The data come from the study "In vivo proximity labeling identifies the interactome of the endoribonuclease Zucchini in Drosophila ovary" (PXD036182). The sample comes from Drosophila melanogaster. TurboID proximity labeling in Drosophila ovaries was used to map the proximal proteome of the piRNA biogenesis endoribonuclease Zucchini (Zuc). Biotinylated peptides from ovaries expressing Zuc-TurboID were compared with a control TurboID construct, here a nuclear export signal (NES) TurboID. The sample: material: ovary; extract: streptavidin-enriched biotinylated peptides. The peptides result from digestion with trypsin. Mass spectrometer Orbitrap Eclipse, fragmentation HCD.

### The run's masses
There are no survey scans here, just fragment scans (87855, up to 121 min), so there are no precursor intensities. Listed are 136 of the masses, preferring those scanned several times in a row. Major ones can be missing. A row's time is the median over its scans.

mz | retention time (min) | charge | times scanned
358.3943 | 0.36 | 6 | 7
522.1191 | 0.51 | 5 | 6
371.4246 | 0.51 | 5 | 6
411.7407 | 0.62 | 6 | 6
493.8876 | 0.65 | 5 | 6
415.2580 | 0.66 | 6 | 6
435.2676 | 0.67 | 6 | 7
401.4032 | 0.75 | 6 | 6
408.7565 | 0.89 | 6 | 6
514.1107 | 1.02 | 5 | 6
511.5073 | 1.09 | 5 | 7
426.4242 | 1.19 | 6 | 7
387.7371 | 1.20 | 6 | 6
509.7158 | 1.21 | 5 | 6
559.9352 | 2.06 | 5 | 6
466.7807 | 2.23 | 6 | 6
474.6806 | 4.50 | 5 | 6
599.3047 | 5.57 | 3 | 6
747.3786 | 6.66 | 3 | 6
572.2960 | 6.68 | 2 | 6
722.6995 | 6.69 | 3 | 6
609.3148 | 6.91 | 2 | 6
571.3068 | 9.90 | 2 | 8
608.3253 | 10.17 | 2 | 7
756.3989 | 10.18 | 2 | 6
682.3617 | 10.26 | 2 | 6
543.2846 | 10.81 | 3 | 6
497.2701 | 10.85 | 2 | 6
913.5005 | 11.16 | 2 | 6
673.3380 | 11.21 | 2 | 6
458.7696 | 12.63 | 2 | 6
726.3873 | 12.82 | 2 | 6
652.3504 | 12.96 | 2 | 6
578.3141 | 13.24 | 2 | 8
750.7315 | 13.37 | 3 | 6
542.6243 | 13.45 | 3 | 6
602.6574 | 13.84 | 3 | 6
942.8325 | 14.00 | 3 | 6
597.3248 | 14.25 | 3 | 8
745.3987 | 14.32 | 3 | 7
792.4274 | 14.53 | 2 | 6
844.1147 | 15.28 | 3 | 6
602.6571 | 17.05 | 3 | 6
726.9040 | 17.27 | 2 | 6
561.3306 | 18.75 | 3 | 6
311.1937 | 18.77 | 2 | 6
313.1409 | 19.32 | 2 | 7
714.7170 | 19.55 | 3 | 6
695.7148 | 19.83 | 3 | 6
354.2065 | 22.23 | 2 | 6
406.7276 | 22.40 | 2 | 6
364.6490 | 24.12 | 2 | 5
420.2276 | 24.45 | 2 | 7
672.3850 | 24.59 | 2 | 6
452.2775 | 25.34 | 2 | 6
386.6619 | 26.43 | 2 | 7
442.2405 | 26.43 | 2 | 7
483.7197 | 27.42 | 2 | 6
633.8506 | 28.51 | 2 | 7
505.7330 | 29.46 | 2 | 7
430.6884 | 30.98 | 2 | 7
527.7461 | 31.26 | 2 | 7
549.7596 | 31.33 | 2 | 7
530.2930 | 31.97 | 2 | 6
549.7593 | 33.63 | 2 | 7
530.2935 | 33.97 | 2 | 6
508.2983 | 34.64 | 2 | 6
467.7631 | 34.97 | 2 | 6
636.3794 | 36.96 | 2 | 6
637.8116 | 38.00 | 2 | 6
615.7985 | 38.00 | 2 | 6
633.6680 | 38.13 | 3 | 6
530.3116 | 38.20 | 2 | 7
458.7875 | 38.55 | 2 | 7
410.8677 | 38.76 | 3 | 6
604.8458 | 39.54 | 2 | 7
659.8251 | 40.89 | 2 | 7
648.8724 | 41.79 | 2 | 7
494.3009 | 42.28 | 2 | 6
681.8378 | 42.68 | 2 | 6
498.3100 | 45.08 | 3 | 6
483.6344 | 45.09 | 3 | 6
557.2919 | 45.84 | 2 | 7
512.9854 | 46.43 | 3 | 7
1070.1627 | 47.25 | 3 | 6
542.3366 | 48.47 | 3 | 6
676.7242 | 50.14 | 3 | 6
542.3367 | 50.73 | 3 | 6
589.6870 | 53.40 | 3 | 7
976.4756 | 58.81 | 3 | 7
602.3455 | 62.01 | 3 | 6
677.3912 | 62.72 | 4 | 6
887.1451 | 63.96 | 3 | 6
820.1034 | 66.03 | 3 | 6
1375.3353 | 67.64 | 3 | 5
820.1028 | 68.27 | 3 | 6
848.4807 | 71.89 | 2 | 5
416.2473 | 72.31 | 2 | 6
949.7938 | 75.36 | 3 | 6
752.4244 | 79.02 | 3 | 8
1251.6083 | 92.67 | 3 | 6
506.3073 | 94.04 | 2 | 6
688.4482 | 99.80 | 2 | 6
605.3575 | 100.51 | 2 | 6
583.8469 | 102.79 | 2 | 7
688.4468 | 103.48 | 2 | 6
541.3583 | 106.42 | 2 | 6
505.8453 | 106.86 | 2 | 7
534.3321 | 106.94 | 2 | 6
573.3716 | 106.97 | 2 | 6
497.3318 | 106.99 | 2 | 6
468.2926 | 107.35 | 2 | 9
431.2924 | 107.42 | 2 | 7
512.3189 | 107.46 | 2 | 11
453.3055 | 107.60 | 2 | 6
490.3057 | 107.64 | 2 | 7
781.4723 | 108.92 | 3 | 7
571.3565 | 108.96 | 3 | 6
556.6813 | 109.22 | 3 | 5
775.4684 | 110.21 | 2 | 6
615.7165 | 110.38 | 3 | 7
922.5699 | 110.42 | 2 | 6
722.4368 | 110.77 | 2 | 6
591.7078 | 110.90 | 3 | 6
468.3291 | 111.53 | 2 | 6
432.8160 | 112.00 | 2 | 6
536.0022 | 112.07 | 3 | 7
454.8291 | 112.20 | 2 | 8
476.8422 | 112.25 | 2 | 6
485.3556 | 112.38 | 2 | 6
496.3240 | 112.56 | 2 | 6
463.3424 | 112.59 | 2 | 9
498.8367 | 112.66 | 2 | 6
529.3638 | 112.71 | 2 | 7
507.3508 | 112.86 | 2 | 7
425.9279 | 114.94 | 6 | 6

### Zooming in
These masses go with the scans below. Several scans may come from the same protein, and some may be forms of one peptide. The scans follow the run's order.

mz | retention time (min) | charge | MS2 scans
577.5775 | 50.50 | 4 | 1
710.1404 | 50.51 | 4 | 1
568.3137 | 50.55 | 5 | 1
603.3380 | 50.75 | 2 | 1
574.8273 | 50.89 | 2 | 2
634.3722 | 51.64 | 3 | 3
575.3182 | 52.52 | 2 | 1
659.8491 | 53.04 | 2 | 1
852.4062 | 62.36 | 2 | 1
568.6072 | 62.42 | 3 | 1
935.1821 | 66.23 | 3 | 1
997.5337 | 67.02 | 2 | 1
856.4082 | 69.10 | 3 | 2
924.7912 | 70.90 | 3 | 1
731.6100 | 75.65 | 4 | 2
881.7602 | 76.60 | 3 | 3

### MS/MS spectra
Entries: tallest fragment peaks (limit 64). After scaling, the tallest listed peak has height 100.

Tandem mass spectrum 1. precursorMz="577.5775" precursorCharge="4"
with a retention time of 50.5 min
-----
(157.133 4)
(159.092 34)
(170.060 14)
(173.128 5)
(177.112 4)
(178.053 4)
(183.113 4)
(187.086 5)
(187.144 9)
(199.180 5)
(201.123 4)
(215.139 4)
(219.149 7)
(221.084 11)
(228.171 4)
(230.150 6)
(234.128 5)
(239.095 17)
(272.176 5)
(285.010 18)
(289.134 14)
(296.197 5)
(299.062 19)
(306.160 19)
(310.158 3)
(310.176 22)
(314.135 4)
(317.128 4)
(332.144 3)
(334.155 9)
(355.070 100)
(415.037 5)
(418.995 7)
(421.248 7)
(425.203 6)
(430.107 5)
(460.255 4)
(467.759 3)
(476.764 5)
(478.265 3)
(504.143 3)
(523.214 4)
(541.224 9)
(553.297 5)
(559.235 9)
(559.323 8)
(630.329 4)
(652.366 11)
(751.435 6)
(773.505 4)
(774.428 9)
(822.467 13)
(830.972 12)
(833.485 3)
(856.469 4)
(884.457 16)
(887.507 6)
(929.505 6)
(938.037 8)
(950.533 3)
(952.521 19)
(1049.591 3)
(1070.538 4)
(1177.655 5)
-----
Marked peaks: 159.09 = imm W, 306.16 = a2+, 310.18 = y2+, 334.16 = b2+, 425.20 = y3+, 553.30 = y4+, 652.37 = y5+, 751.44 = y6+, 774.43 = y13++, 822.47 = y7+, 830.97 = y14++, 856.47 = b7-H2O+, 887.51 = y15++, 938.04 = y16++, 950.53 = y8+, 1049.59 = y9+, 1177.66 = y10+
Best hit: WFVTILNQKQVQAVVKDYK - 99%
From: Elongation factor 1-gamma (eEF1gamma, Q9NJH0)

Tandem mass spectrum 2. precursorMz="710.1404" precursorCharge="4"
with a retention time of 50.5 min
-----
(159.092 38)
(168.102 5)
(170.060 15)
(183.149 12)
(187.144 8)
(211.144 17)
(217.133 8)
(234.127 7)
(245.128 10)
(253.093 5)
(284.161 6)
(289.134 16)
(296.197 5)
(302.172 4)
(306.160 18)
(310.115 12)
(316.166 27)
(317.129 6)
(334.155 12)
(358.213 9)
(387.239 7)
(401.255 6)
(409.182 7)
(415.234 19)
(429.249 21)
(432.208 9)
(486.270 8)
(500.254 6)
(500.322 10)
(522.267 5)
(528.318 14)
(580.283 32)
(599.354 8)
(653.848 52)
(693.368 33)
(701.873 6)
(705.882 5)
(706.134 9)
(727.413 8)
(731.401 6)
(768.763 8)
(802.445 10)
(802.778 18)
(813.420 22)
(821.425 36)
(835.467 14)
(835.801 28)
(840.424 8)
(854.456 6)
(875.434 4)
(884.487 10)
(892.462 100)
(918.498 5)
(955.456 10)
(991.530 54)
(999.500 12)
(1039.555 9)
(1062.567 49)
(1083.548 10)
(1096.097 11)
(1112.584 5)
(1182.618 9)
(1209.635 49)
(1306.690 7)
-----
Compared with scan 1, this peptide measures about 530.25 Da heavier. The peaks in common include scan 1's b2+. Shifted by that mass, divided by the ion's charge: scan 1's y2+ to 840.42 (y6+ here), y3+ to 955.46 (y7+ here), y4+ to 1083.55 (y8+ here), y5+ to 1182.62 (y9+ here), y13++ to 1039.56 (y17++ here).
Marked peaks: 159.09 = imm W, 306.16 = a2+, 334.16 = b2+, 693.37 = y17+++, 705.88 = prec-NH3++++, 706.13 = prec-NH3++++ isotope, 768.76 = y19+++, 802.45 = y20+++, 802.78 = y20+++ isotope, 835.47 = y21+++, 835.80 = y21+++ isotope, 840.42 = y6+, 854.46 = y14++, 884.49 = y22+++, 918.50 = y15++, 955.46 = y7+, 1039.56 = y17++, 1083.55 = y8+, 1096.10 = y18++, 1182.62 = y9+
Best hit: WFVTILNQKQVQAVVKDYKLC(cam)EK - 99%
From: Elongation factor 1-gamma (eEF1gamma, Q9NJH0)
Probable co-eluting peptide: LPFAVAQIGNSFR (2+), giving 211.14 = b2+, 358.21 = b3+, 429.25 = b4+, 528.32 = b5+, 580.28 = y5+, 599.35 = b6+, 727.41 = b7+, 821.43 = y7+, 892.46 = y8+, 991.53 = y9+, 1062.57 = y10+, 1209.64 = y11+, 1306.69 = y12+

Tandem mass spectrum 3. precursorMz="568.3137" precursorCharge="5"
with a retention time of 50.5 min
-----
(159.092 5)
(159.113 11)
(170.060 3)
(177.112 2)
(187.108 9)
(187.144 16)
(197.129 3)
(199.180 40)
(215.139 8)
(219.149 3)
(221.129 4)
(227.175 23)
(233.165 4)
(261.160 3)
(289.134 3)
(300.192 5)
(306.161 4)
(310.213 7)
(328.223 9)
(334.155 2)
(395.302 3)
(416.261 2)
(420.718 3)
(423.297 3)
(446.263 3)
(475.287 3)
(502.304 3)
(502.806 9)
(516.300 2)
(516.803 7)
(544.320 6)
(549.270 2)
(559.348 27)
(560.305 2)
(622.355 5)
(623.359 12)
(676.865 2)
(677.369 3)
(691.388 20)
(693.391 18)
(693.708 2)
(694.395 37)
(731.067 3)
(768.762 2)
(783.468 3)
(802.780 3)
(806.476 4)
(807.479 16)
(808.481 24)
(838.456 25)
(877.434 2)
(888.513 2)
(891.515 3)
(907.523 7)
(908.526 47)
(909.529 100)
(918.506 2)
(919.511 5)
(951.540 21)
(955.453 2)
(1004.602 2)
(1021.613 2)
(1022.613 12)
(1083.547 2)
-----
The same neutral mass as scan 2, at another charge and at about the same time. Recurring here: scan 2's b2+, y7+, y8+, y15++ and y19+++.
Marked peaks: 159.09 = imm W, 306.16 = a2+, 334.16 = b2+, 420.72 = y6++, 549.27 = y4+, 676.87 = y11++, 677.37 = y5+, 731.07 = y18+++, 768.76 = y19+++, 918.51 = y15++, 955.45 = y7+, 1083.55 = y8+
Best hit: WFVTILNQKQVQAVVKDYKLC(cam)EK - 90%
From: Elongation factor 1-gamma (eEF1gamma, Q9NJH0)
Probable co-eluting peptide: LLTIAFNTLK (2+), giving 227.18 = b2+, 328.22 = b3+, 475.29 = y4+, 622.36 = y5+, 693.39 = y6+, 806.48 = y7+, 907.52 = y8+

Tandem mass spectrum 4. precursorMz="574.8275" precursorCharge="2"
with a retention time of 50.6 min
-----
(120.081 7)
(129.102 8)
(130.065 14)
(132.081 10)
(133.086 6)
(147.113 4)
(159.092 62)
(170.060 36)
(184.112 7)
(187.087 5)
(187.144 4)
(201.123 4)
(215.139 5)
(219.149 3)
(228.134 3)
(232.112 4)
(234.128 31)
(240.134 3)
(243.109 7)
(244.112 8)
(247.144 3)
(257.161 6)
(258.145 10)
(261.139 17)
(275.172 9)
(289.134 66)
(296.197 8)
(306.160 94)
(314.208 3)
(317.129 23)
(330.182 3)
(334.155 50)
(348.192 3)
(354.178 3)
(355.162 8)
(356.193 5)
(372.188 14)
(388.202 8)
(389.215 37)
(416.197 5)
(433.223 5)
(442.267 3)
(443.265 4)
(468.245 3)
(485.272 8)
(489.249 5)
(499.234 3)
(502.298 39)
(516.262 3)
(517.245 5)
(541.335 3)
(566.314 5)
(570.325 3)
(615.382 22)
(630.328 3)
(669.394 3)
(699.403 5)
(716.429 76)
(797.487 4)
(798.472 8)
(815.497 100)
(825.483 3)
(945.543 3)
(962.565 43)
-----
Marked peaks: 120.08 = imm F, 129.10 = y1-H2O+, 147.11 = y1+, 159.09 = imm W, 187.14 = internal TI-CO, 201.12 = internal VT, 215.14 = internal TI, 219.15 = internal FV-CO, 228.13 = internal LN, 243.11 = internal NQ, 247.14 = internal FV, 257.16 = y2-H2O+, 258.15 = y2-NH3+, 275.17 = y2+, 296.20 = internal VTI-H2O, 306.16 = a2+, 314.21 = internal VTI, 330.18 = internal FVT-H2O, 334.16 = b2+, 348.19 = internal FVT, 356.19 = internal LNQ, 372.19 = y3-NH3+, 389.22 = y3+, 433.22 = b3+, 442.27 = internal TILN, 485.27 = y4-NH3+, 502.30 = y4+, 516.26 = b4-H2O+, 566.31 = prec-NH3++, 615.38 = y5+, 699.40 = y6-NH3+, 716.43 = y6+, 797.49 = y7-H2O+, 798.47 = y7-NH3+, 815.50 = y7+, 945.54 = y8-NH3+, 962.57 = y8+
Best hit: WFVTILNQK - 99%
From: Elongation factor 1-gamma (eEF1gamma, Q9NJH0)

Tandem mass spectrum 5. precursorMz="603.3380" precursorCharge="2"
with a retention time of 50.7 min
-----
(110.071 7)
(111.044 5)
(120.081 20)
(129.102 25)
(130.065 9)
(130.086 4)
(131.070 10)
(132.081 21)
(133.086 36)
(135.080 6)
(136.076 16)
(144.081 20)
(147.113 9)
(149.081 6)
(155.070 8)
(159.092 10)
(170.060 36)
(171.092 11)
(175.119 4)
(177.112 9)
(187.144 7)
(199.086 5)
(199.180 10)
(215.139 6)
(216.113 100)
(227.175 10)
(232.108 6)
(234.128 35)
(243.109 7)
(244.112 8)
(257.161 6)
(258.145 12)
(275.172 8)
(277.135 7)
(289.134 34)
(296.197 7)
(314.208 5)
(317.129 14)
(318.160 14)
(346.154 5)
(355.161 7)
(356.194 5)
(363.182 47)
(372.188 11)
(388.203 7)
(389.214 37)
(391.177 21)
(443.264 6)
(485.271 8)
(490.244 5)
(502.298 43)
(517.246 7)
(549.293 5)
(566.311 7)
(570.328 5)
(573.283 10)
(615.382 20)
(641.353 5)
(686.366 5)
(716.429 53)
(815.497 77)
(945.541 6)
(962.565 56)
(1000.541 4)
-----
Relative to scan 4, the neutral mass is about 57.02 Da heavier. Shared peaks include that scan's y1+, y2+, y3+, y4+, y5+, y6+, y7+ and y8+. Moved by the same mass: that scan's b2+ to 391.18, b3+ to 490.24.
Marked peaks: 120.08 = imm F, 129.10 = y1-H2O+, 130.09 = y1-NH3+, 147.11 = y1+, 159.09 = imm W, 187.14 = internal TI-CO, 199.18 = internal IL-CO, 215.14 = internal TI, 216.11 = a1+, 227.18 = internal IL, 243.11 = internal NQ, 257.16 = y2-H2O+, 258.15 = y2-NH3+, 275.17 = y2+, 296.20 = internal VTI-H2O, 314.21 = internal VTI, 356.19 = internal LNQ, 363.18 = a2+, 372.19 = y3-NH3+, 389.21 = y3+, 391.18 = b2+, 485.27 = y4-NH3+, 490.24 = b3+, 502.30 = y4+, 573.28 = b4-H2O+, 615.38 = y5+, 686.37 = b5-H2O+, 716.43 = y6+, 815.50 = y7+, 945.54 = y8-NH3+, 962.57 = y8+
Best hit: (cam)-WFVTILNQK - 90%
From: Elongation factor 1-gamma (eEF1gamma, Q9NJH0)

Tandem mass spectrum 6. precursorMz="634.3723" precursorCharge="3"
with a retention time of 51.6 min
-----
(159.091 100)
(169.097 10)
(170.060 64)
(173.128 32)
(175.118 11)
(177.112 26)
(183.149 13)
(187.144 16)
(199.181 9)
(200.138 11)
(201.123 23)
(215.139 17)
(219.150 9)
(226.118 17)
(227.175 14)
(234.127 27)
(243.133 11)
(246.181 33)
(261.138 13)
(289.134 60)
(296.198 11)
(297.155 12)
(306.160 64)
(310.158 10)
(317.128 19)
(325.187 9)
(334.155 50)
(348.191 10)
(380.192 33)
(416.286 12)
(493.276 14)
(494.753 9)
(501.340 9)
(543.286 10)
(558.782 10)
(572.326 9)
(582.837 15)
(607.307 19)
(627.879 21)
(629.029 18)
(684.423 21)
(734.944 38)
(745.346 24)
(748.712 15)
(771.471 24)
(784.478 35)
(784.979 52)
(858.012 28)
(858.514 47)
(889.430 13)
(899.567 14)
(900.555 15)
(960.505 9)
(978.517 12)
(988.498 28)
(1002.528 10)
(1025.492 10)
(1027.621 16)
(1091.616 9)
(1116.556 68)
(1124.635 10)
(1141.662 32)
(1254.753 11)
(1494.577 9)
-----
Relative to scan 1, the neutral mass is about 406.19 Da lighter. Shared peaks include scan 1's b2+. Moved by the same mass, divided by the ion's charge: that scan's y5+ to 246.18 (y2+ here), y7+ to 416.29 (y4+ here), y10+ to 771.47 (y7+ here), y14++ to 627.88 (y11++ here), y15++ to 684.42 (y12++ here).
Marked peaks: 159.09 = imm W, 173.13 = y3++, 246.18 = y2+, 306.16 = a2+, 334.16 = b2+, 348.19 = internal FVT, 416.29 = y4+, 627.88 = y11++, 684.42 = y12++, 734.94 = y13++, 771.47 = y7+, 784.48 = y14++, 784.98 = y14++ isotope, 858.01 = y15++, 858.51 = y15++ isotope, 899.57 = y8+, 1027.62 = y9+, 1124.64 = y10-NH3+, 1141.66 = y10+, 1254.75 = y11+
Best hit: WFVTILNQKQVQAVVK - 99%
From: Elongation factor 1-gamma (eEF1gamma, Q9NJH0)

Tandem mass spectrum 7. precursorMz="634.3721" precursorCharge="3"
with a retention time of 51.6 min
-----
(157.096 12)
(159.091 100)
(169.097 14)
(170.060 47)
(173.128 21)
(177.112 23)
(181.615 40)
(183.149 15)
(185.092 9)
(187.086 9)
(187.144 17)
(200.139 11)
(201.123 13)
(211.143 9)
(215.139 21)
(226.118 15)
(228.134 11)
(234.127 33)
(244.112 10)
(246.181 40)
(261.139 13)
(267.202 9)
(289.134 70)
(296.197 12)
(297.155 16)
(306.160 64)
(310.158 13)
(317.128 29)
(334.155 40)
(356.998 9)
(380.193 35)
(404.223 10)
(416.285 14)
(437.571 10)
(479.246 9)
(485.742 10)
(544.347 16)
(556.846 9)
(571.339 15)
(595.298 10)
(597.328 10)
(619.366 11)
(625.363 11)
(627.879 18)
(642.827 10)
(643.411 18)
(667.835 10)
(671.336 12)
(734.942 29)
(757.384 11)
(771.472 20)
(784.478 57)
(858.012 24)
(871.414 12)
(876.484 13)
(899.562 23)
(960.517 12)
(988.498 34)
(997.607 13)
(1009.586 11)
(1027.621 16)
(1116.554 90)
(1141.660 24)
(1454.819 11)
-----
The same precursor as scan 6 and at about the same time. Shared peaks include that scan's y7+, y8+, y9+, y10+, y11++, y13++, y14++ and y15++.
Marked peaks: 159.09 = imm W, 173.13 = y3++, 246.18 = y2+, 306.16 = a2+, 334.16 = b2+, 416.29 = y4+, 544.35 = y5+, 571.34 = y10++, 619.37 = y11-NH3++, 627.88 = y11++, 643.41 = y6+, 734.94 = y13++, 771.47 = y7+, 784.48 = y14++, 858.01 = y15++, 899.56 = y8+, 1027.62 = y9+, 1141.66 = y10+
Best hit: WFVTILNQKQVQAVVK - 99%
From: Elongation factor 1-gamma (eEF1gamma, Q9NJH0)

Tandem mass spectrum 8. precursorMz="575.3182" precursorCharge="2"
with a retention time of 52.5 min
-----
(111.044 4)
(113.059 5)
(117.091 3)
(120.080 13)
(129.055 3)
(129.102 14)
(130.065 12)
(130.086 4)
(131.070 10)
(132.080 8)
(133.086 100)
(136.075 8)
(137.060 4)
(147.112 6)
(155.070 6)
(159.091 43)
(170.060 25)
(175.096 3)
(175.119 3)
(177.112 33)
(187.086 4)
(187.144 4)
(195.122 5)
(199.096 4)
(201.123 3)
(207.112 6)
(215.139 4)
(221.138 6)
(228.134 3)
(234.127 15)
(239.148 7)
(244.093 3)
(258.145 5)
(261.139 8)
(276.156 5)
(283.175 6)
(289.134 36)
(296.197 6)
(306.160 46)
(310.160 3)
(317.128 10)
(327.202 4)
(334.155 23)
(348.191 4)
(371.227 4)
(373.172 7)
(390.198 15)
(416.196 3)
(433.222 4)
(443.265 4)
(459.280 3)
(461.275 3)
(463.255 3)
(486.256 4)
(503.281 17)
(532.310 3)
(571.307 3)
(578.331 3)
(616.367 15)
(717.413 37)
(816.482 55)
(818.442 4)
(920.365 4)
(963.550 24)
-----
Compared with scan 4, the neutral mass is about 0.98 Da heavier. Shared peaks include scan 4's b2+, b3+ and y1+. Moved by the same mass: that scan's y2+ to 276.16, y3+ to 390.20, y4+ to 503.28, y5+ to 616.37, y6+ to 717.41.
Marked peaks: 120.08 = imm F, 129.10 = y1-H2O+, 130.09 = y1-NH3+, 147.11 = y1+, 159.09 = imm W, 187.14 = internal TI-CO, 201.12 = internal VT, 215.14 = internal TI, 228.13 = internal LN, 244.09 = internal NQ(deam), 258.15 = y2-H2O+, 276.16 = y2+, 306.16 = a2+, 334.16 = b2+, 348.19 = internal FVT, 373.17 = y3-NH3+, 390.20 = y3+, 433.22 = b3+, 461.28 = internal FVTI, 486.26 = y4-NH3+, 503.28 = y4+, 616.37 = y5+, 717.41 = y6+, 816.48 = y7+, 963.55 = y8+
Best hit: WFVTILNQ(deam)K - 99%
From: Elongation factor 1-gamma (eEF1gamma, Q9NJH0)

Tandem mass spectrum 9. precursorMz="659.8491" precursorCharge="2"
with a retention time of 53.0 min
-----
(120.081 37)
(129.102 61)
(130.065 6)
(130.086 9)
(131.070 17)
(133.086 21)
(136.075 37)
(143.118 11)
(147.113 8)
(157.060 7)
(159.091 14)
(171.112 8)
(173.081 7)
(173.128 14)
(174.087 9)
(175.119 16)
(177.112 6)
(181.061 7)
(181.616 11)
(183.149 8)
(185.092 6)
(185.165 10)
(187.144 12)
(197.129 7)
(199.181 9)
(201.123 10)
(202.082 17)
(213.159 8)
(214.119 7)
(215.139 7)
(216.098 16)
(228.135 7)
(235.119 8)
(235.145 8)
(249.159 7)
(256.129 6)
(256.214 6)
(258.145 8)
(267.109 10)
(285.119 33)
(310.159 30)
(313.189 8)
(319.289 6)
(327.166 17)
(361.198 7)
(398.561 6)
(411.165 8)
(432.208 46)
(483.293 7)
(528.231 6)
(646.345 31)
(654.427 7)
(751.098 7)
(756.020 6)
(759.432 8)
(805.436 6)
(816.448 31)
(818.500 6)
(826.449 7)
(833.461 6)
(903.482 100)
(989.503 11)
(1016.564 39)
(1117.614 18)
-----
Marked peaks: 159.09 = imm W, 174.09 = a2+, 175.12 = y1+, 202.08 = b2+, 258.15 = internal ISG, 285.12 = b3-H2O+, 361.20 = y2+, 646.35 = y4+, 759.43 = y5+, 816.45 = y6+, 903.48 = y7+, 1016.56 = y8+, 1117.61 = y9+
Best hit: NSTISGIWVWR - 99%
From: Elongation factor 1-gamma (eEF1gamma, Q9NJH0)

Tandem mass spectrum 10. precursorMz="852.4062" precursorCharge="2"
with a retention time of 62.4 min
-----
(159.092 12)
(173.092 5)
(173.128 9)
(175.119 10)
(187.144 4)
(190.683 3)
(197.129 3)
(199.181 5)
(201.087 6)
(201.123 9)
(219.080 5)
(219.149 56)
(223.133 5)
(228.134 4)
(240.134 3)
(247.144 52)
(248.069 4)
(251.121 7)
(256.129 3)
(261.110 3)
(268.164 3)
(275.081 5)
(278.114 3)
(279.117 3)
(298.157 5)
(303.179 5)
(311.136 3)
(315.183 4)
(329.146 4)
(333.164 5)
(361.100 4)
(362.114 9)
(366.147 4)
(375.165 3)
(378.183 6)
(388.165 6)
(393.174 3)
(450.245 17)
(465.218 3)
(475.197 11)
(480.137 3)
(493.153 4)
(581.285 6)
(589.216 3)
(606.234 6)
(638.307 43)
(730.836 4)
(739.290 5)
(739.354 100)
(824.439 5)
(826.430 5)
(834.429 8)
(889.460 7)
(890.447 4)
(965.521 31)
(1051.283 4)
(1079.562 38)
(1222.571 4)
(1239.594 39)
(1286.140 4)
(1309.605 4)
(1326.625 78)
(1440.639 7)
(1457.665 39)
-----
Marked peaks: 175.12 = y1+, 219.08 = internal MS, 219.15 = a2+, 228.13 = internal NL, 247.14 = b2+, 248.07 = internal SC(cam), 251.12 = internal FM-CO, 275.08 = internal C(cam)N, 279.12 = internal FM, 303.18 = y2+, 362.11 = internal SC(cam)N, 366.15 = internal FMS, 378.18 = b3+, 388.17 = internal C(cam)NL, 450.25 = y3+, 465.22 = b4+, 475.20 = internal SC(cam)NL, 493.15 = internal MSC(cam)N, 581.29 = y4+, 638.31 = y5+, 739.29 = b6+, 739.35 = y6+, 834.43 = y7-H2O+, 965.52 = y8+, 1079.56 = y9+, 1222.57 = y10-NH3+, 1239.59 = y10+, 1309.61 = y11-NH3+, 1326.63 = y11+, 1440.64 = y12-NH3+, 1457.67 = y12+
Best hit: VFMSC(cam)NLITGMFQR - 99%
From: Elongation factor 1-gamma (eEF1gamma, Q9NJH0)

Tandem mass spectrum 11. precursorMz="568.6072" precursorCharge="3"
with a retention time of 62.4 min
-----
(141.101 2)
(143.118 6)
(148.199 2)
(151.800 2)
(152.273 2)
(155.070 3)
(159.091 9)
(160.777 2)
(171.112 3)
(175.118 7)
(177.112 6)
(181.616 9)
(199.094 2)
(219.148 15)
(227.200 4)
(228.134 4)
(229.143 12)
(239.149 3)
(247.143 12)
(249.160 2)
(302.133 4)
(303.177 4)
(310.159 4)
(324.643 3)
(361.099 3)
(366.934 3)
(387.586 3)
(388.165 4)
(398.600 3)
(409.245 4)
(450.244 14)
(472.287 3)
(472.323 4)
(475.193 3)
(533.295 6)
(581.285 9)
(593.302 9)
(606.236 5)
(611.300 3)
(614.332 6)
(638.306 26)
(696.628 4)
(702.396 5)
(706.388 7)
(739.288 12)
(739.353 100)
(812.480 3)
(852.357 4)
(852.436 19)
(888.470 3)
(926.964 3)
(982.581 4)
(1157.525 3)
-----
Same neutral mass as scan 10, in a different charge state and at about the same time. Recurring here: that scan's b2+, b6+, y1+, y2+, y3+, y4+, y5+ and y6+.
Marked peaks: 175.12 = y1+, 219.15 = a2+, 228.13 = internal NL, 247.14 = b2+, 303.18 = y2+, 388.17 = internal C(cam)NL, 450.24 = y3+, 475.19 = internal SC(cam)NL, 581.29 = y4+, 611.30 = y10-H2O++, 638.31 = y5+, 739.29 = b6+, 739.35 = y6+, 852.44 = y7+
Best hit: VFMSC(cam)NLITGMFQR - 99%
From: Elongation factor 1-gamma (eEF1gamma, Q9NJH0)

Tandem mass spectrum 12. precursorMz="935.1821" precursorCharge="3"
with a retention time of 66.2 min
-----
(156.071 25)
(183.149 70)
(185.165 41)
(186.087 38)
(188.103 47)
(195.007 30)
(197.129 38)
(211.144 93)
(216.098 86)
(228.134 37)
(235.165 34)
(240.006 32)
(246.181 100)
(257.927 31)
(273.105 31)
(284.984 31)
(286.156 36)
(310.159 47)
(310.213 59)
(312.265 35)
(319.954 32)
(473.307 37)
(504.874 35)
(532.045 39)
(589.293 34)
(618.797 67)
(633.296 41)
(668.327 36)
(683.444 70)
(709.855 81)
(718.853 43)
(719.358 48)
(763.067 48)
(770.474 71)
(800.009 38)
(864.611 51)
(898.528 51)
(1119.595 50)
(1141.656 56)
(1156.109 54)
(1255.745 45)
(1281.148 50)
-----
Marked peaks: 188.10 = a2+, 216.10 = b2+, 246.18 = y2+, 618.80 = b10++, 633.30 = b6+, 668.33 = b11++, 709.86 = b12-H2O++, 718.85 = b12++, 719.36 = b12++ isotope, 1141.66 = y10+
Best hit: (cam)-SAFGNVNRWFVTILNQKQVQAVVK - 35%
From: Elongation factor 1-gamma (eEF1gamma, Q9NJH0), if the peptide is right

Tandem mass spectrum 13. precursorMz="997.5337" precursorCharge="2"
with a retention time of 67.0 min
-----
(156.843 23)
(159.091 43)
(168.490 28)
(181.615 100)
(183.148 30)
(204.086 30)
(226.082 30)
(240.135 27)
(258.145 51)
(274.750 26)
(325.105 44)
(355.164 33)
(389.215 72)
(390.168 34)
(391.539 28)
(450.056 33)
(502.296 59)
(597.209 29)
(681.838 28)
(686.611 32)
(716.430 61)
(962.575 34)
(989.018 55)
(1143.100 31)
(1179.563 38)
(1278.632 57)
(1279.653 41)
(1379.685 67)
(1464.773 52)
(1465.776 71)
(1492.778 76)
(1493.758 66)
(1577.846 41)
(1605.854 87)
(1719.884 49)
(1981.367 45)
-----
Relative to scan 5, the neutral mass is about 788.39 Da heavier. Recurring here: scan 5's y3+, y4+, y6+ and y8+. Shifted by that mass: scan 5's b2+ to 1179.56 (b10+ here), b3+ to 1278.63 (b11+ here).
Marked peaks: 159.09 = imm W, 258.15 = y2-NH3+, 389.22 = y3+, 502.30 = y4+, 681.84 = b12-NH3++, 716.43 = y6+, 962.58 = y8+, 989.02 = prec-NH3++, 1179.56 = b10+, 1278.63 = b11+, 1379.69 = b12+, 1464.77 = a13+, 1465.78 = a13+ isotope, 1492.78 = b13+, 1605.85 = b14+, 1719.88 = b15+
Best hit: SAFGNVNRWFVTILNQK - 90%
From: Elongation factor 1-gamma (eEF1gamma, Q9NJH0)

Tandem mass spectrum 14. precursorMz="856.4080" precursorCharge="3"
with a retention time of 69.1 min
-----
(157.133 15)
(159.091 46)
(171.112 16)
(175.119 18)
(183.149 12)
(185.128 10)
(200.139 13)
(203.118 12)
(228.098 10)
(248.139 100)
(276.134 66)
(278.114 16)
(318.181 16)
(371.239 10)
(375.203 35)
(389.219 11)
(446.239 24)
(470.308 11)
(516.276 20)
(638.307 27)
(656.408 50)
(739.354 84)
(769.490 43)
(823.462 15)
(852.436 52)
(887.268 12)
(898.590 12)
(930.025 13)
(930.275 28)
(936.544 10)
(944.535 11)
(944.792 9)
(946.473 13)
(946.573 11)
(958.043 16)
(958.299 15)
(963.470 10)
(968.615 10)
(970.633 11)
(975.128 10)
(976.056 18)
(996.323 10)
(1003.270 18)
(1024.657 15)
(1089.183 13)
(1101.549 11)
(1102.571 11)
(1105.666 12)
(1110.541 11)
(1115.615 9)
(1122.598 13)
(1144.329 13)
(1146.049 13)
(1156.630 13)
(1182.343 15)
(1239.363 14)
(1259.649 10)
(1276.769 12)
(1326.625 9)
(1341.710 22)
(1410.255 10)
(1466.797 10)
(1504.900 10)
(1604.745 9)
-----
Against scan 11, the neutral mass is about 863.40 Da heavier. Shared peaks include that scan's y1+, y5+, y6+ and y7+. Moved by the same mass: that scan's b2+ to 1110.54 (b9+ here).
Marked peaks: 175.12 = y1+, 278.11 = b2+, 638.31 = y5+, 739.35 = y6+, 852.44 = y7+, 963.47 = b8+, 1110.54 = b9+, 1326.63 = y11+, 1604.75 = y13+
Best hit: YNEELSKVFMSC(cam)NLITGMFQR - 90%
From: Elongation factor 1-gamma (eEF1gamma, Q9NJH0)

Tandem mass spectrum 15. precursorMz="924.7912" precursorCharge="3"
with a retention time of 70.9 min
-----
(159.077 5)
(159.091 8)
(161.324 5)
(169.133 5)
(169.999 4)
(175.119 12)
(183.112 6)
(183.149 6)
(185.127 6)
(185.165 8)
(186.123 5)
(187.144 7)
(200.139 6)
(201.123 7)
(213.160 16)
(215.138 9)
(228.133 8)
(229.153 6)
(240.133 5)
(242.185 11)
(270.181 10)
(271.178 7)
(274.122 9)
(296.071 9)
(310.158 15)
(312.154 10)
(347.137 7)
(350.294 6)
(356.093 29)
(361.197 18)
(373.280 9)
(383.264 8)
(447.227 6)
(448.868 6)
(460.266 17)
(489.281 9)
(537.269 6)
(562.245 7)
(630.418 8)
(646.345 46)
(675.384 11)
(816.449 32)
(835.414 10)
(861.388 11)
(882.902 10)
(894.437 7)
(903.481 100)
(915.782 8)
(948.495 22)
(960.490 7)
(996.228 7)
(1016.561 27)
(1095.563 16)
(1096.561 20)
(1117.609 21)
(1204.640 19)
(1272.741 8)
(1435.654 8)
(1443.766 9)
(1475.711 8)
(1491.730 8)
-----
Marked peaks: 159.08 = internal AS, 159.09 = imm W, 175.12 = y1+, 183.11 = b2-NH3+, 187.14 = internal TI-CO, 200.14 = b2+, 201.12 = internal IS, 215.14 = internal TI, 271.18 = b3+, 274.12 = internal C(cam)L, 347.14 = internal SVC(cam), 361.20 = y2+, 460.27 = y3+, 489.28 = b5+, 646.35 = y4+, 675.38 = b7+, 816.45 = y6+, 835.41 = b8+, 903.48 = y7+, 948.50 = b9+, 1016.56 = y8+, 1095.56 = b10+, 1096.56 = b10+ isotope, 1117.61 = y9+, 1204.64 = y10+, 1435.65 = b14-H2O+
Best hit: KAAFASVC(cam)LFGEDGNSTISGIWVWR selected as M+1 - 90%; KAAFASVC(cam)LFGEDGN(deam)STISGIWVWR - 10%
The extra dalton could be deamidation or an isotope peak.
From: Elongation factor 1-gamma (eEF1gamma, Q9NJH0)

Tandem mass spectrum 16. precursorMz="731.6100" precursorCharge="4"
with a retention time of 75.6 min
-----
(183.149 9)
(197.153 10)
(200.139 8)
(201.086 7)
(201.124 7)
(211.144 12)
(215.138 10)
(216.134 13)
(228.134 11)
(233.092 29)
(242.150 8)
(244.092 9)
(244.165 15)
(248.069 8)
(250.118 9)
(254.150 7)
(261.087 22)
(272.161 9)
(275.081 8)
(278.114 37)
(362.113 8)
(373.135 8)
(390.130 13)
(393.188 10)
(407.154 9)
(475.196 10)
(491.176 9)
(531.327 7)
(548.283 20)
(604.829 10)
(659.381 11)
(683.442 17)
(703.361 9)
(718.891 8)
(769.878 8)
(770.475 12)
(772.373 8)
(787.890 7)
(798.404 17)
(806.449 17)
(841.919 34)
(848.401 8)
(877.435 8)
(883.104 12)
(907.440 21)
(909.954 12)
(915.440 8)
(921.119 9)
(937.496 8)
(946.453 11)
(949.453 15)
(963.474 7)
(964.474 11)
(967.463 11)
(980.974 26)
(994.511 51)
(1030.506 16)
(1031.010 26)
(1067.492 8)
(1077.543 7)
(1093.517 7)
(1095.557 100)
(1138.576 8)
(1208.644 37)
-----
Compared with scan 14, the neutral mass is about 356.21 Da heavier. Shared peaks include scan 14's b2+ and b8+. Moved by the same mass: that scan's y1+ to 531.33 (y4+ here), y5+ to 994.51 (y8+ here), y6+ to 1095.56 (y9+ here), y7+ to 1208.64 (y10+ here).
Marked peaks: 200.14 = internal NL-CO, 201.12 = internal LS, 215.14 = internal IT, 216.13 = internal SK, 228.13 = internal NL, 244.09 = internal NE, 248.07 = internal SC(cam), 250.12 = a2+, 254.15 = internal ITG-H2O, 261.09 = b2-NH3+, 272.16 = internal ITG, 275.08 = internal C(cam)N, 278.11 = b2+, 362.11 = internal SC(cam)N, 373.14 = internal NEE, 390.13 = b3-NH3+, 407.15 = b3+, 475.20 = internal SC(cam)NL, 531.33 = y4+, 548.28 = y9++, 604.83 = y10++, 659.38 = y5+, 798.40 = y13++, 806.45 = y6+, 841.92 = y14++, 907.44 = y15++, 937.50 = y7+, 946.45 = b8-NH3+, 963.47 = b8+, 980.97 = y16++, 994.51 = y8+, 1030.51 = y17++, 1031.01 = y17++ isotope, 1077.54 = y9-H2O+, 1093.52 = b9-NH3+, 1095.56 = y9+, 1208.64 = y10+
Best hit: YNEELSKVFMSC(cam)NLITGMFQRLDK - 99%
From: Elongation factor 1-gamma (eEF1gamma, Q9NJH0)

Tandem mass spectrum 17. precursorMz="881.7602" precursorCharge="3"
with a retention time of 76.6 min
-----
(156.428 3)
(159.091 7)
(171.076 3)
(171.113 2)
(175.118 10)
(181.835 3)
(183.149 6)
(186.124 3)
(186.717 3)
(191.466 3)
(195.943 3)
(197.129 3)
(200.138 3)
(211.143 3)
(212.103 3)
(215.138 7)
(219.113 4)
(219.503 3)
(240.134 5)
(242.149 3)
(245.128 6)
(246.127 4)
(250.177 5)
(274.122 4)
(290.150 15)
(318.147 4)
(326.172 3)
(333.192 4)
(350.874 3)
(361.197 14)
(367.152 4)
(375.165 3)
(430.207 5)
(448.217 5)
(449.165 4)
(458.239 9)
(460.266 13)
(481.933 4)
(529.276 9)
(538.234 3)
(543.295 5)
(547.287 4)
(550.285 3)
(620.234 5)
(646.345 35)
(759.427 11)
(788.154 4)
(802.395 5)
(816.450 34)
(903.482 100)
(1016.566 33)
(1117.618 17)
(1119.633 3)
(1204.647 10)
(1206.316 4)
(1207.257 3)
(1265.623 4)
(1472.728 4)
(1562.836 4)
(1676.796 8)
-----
Relative to scan 9, this peptide measures about 1324.58 Da heavier. The peaks in common include that scan's y1+, y2+, y4+, y5+, y6+, y7+, y8+ and y9+.
Marked peaks: 159.09 = imm W, 171.11 = internal GI, 175.12 = y1+, 197.13 = internal TI-H2O, 215.14 = internal TI, 219.11 = internal AF, 246.13 = internal C(cam)L-CO, 274.12 = internal C(cam)L, 290.15 = b3+, 361.20 = y2+, 430.21 = b5-H2O+, 448.22 = b5+, 449.17 = internal FGED, 460.27 = y3+, 529.28 = b6-H2O+, 547.29 = b6+, 646.35 = y4+, 759.43 = y5+, 802.40 = b8-H2O+, 816.45 = y6+, 903.48 = y7+, 1016.57 = y8+, 1117.62 = y9+, 1204.65 = y10+, 1472.73 = y13-H2O+, 1676.80 = y15+
Best hit: AAFASVC(cam)LFGEDGNSTISGIWVWR - 99%
From: Elongation factor 1-gamma (eEF1gamma, Q9NJH0)

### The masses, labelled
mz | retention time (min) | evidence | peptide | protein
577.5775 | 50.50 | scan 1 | WFVTILNQKQVQAVVKDYK | eEF1gamma
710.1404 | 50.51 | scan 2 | WFVTILNQKQVQAVVKDYKLC(cam)EK | eEF1gamma
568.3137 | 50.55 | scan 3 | WFVTILNQKQVQAVVKDYKLC(cam)EK | eEF1gamma
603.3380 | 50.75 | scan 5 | (cam)-WFVTILNQK | eEF1gamma
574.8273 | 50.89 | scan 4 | WFVTILNQK | eEF1gamma
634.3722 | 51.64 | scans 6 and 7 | WFVTILNQKQVQAVVK | eEF1gamma
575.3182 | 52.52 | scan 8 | WFVTILNQ(deam)K | eEF1gamma
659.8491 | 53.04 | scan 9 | NSTISGIWVWR | eEF1gamma
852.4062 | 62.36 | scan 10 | VFMSC(cam)NLITGMFQR | eEF1gamma
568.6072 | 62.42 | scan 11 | VFMSC(cam)NLITGMFQR | eEF1gamma
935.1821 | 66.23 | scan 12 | (cam)-SAFGNVNRWFVTILNQKQVQAVVK (only a guess) | eEF1gamma, if the peptide is right
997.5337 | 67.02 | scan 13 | SAFGNVNRWFVTILNQK | eEF1gamma
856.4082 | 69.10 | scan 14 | YNEELSKVFMSC(cam)NLITGMFQR | eEF1gamma
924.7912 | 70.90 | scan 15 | KAAFASVC(cam)LFGEDGNSTISGIWVWR selected as M+1 | eEF1gamma
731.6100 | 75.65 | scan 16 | YNEELSKVFMSC(cam)NLITGMFQRLDK | eEF1gamma
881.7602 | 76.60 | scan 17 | AAFASVC(cam)LFGEDGNSTISGIWVWR | eEF1gamma

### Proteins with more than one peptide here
- Scans 1, 2, 3, 4, 5, 6, 7, 8, 9, 10, 11, 13, 14, 15, 16 and 17: 11 peptides of Elongation factor 1-gamma (eEF1gamma, Q9NJH0). These scans cover residues 178-208, 323-346 and 349-373 of its 431 residues. Scan 12 may belong here too.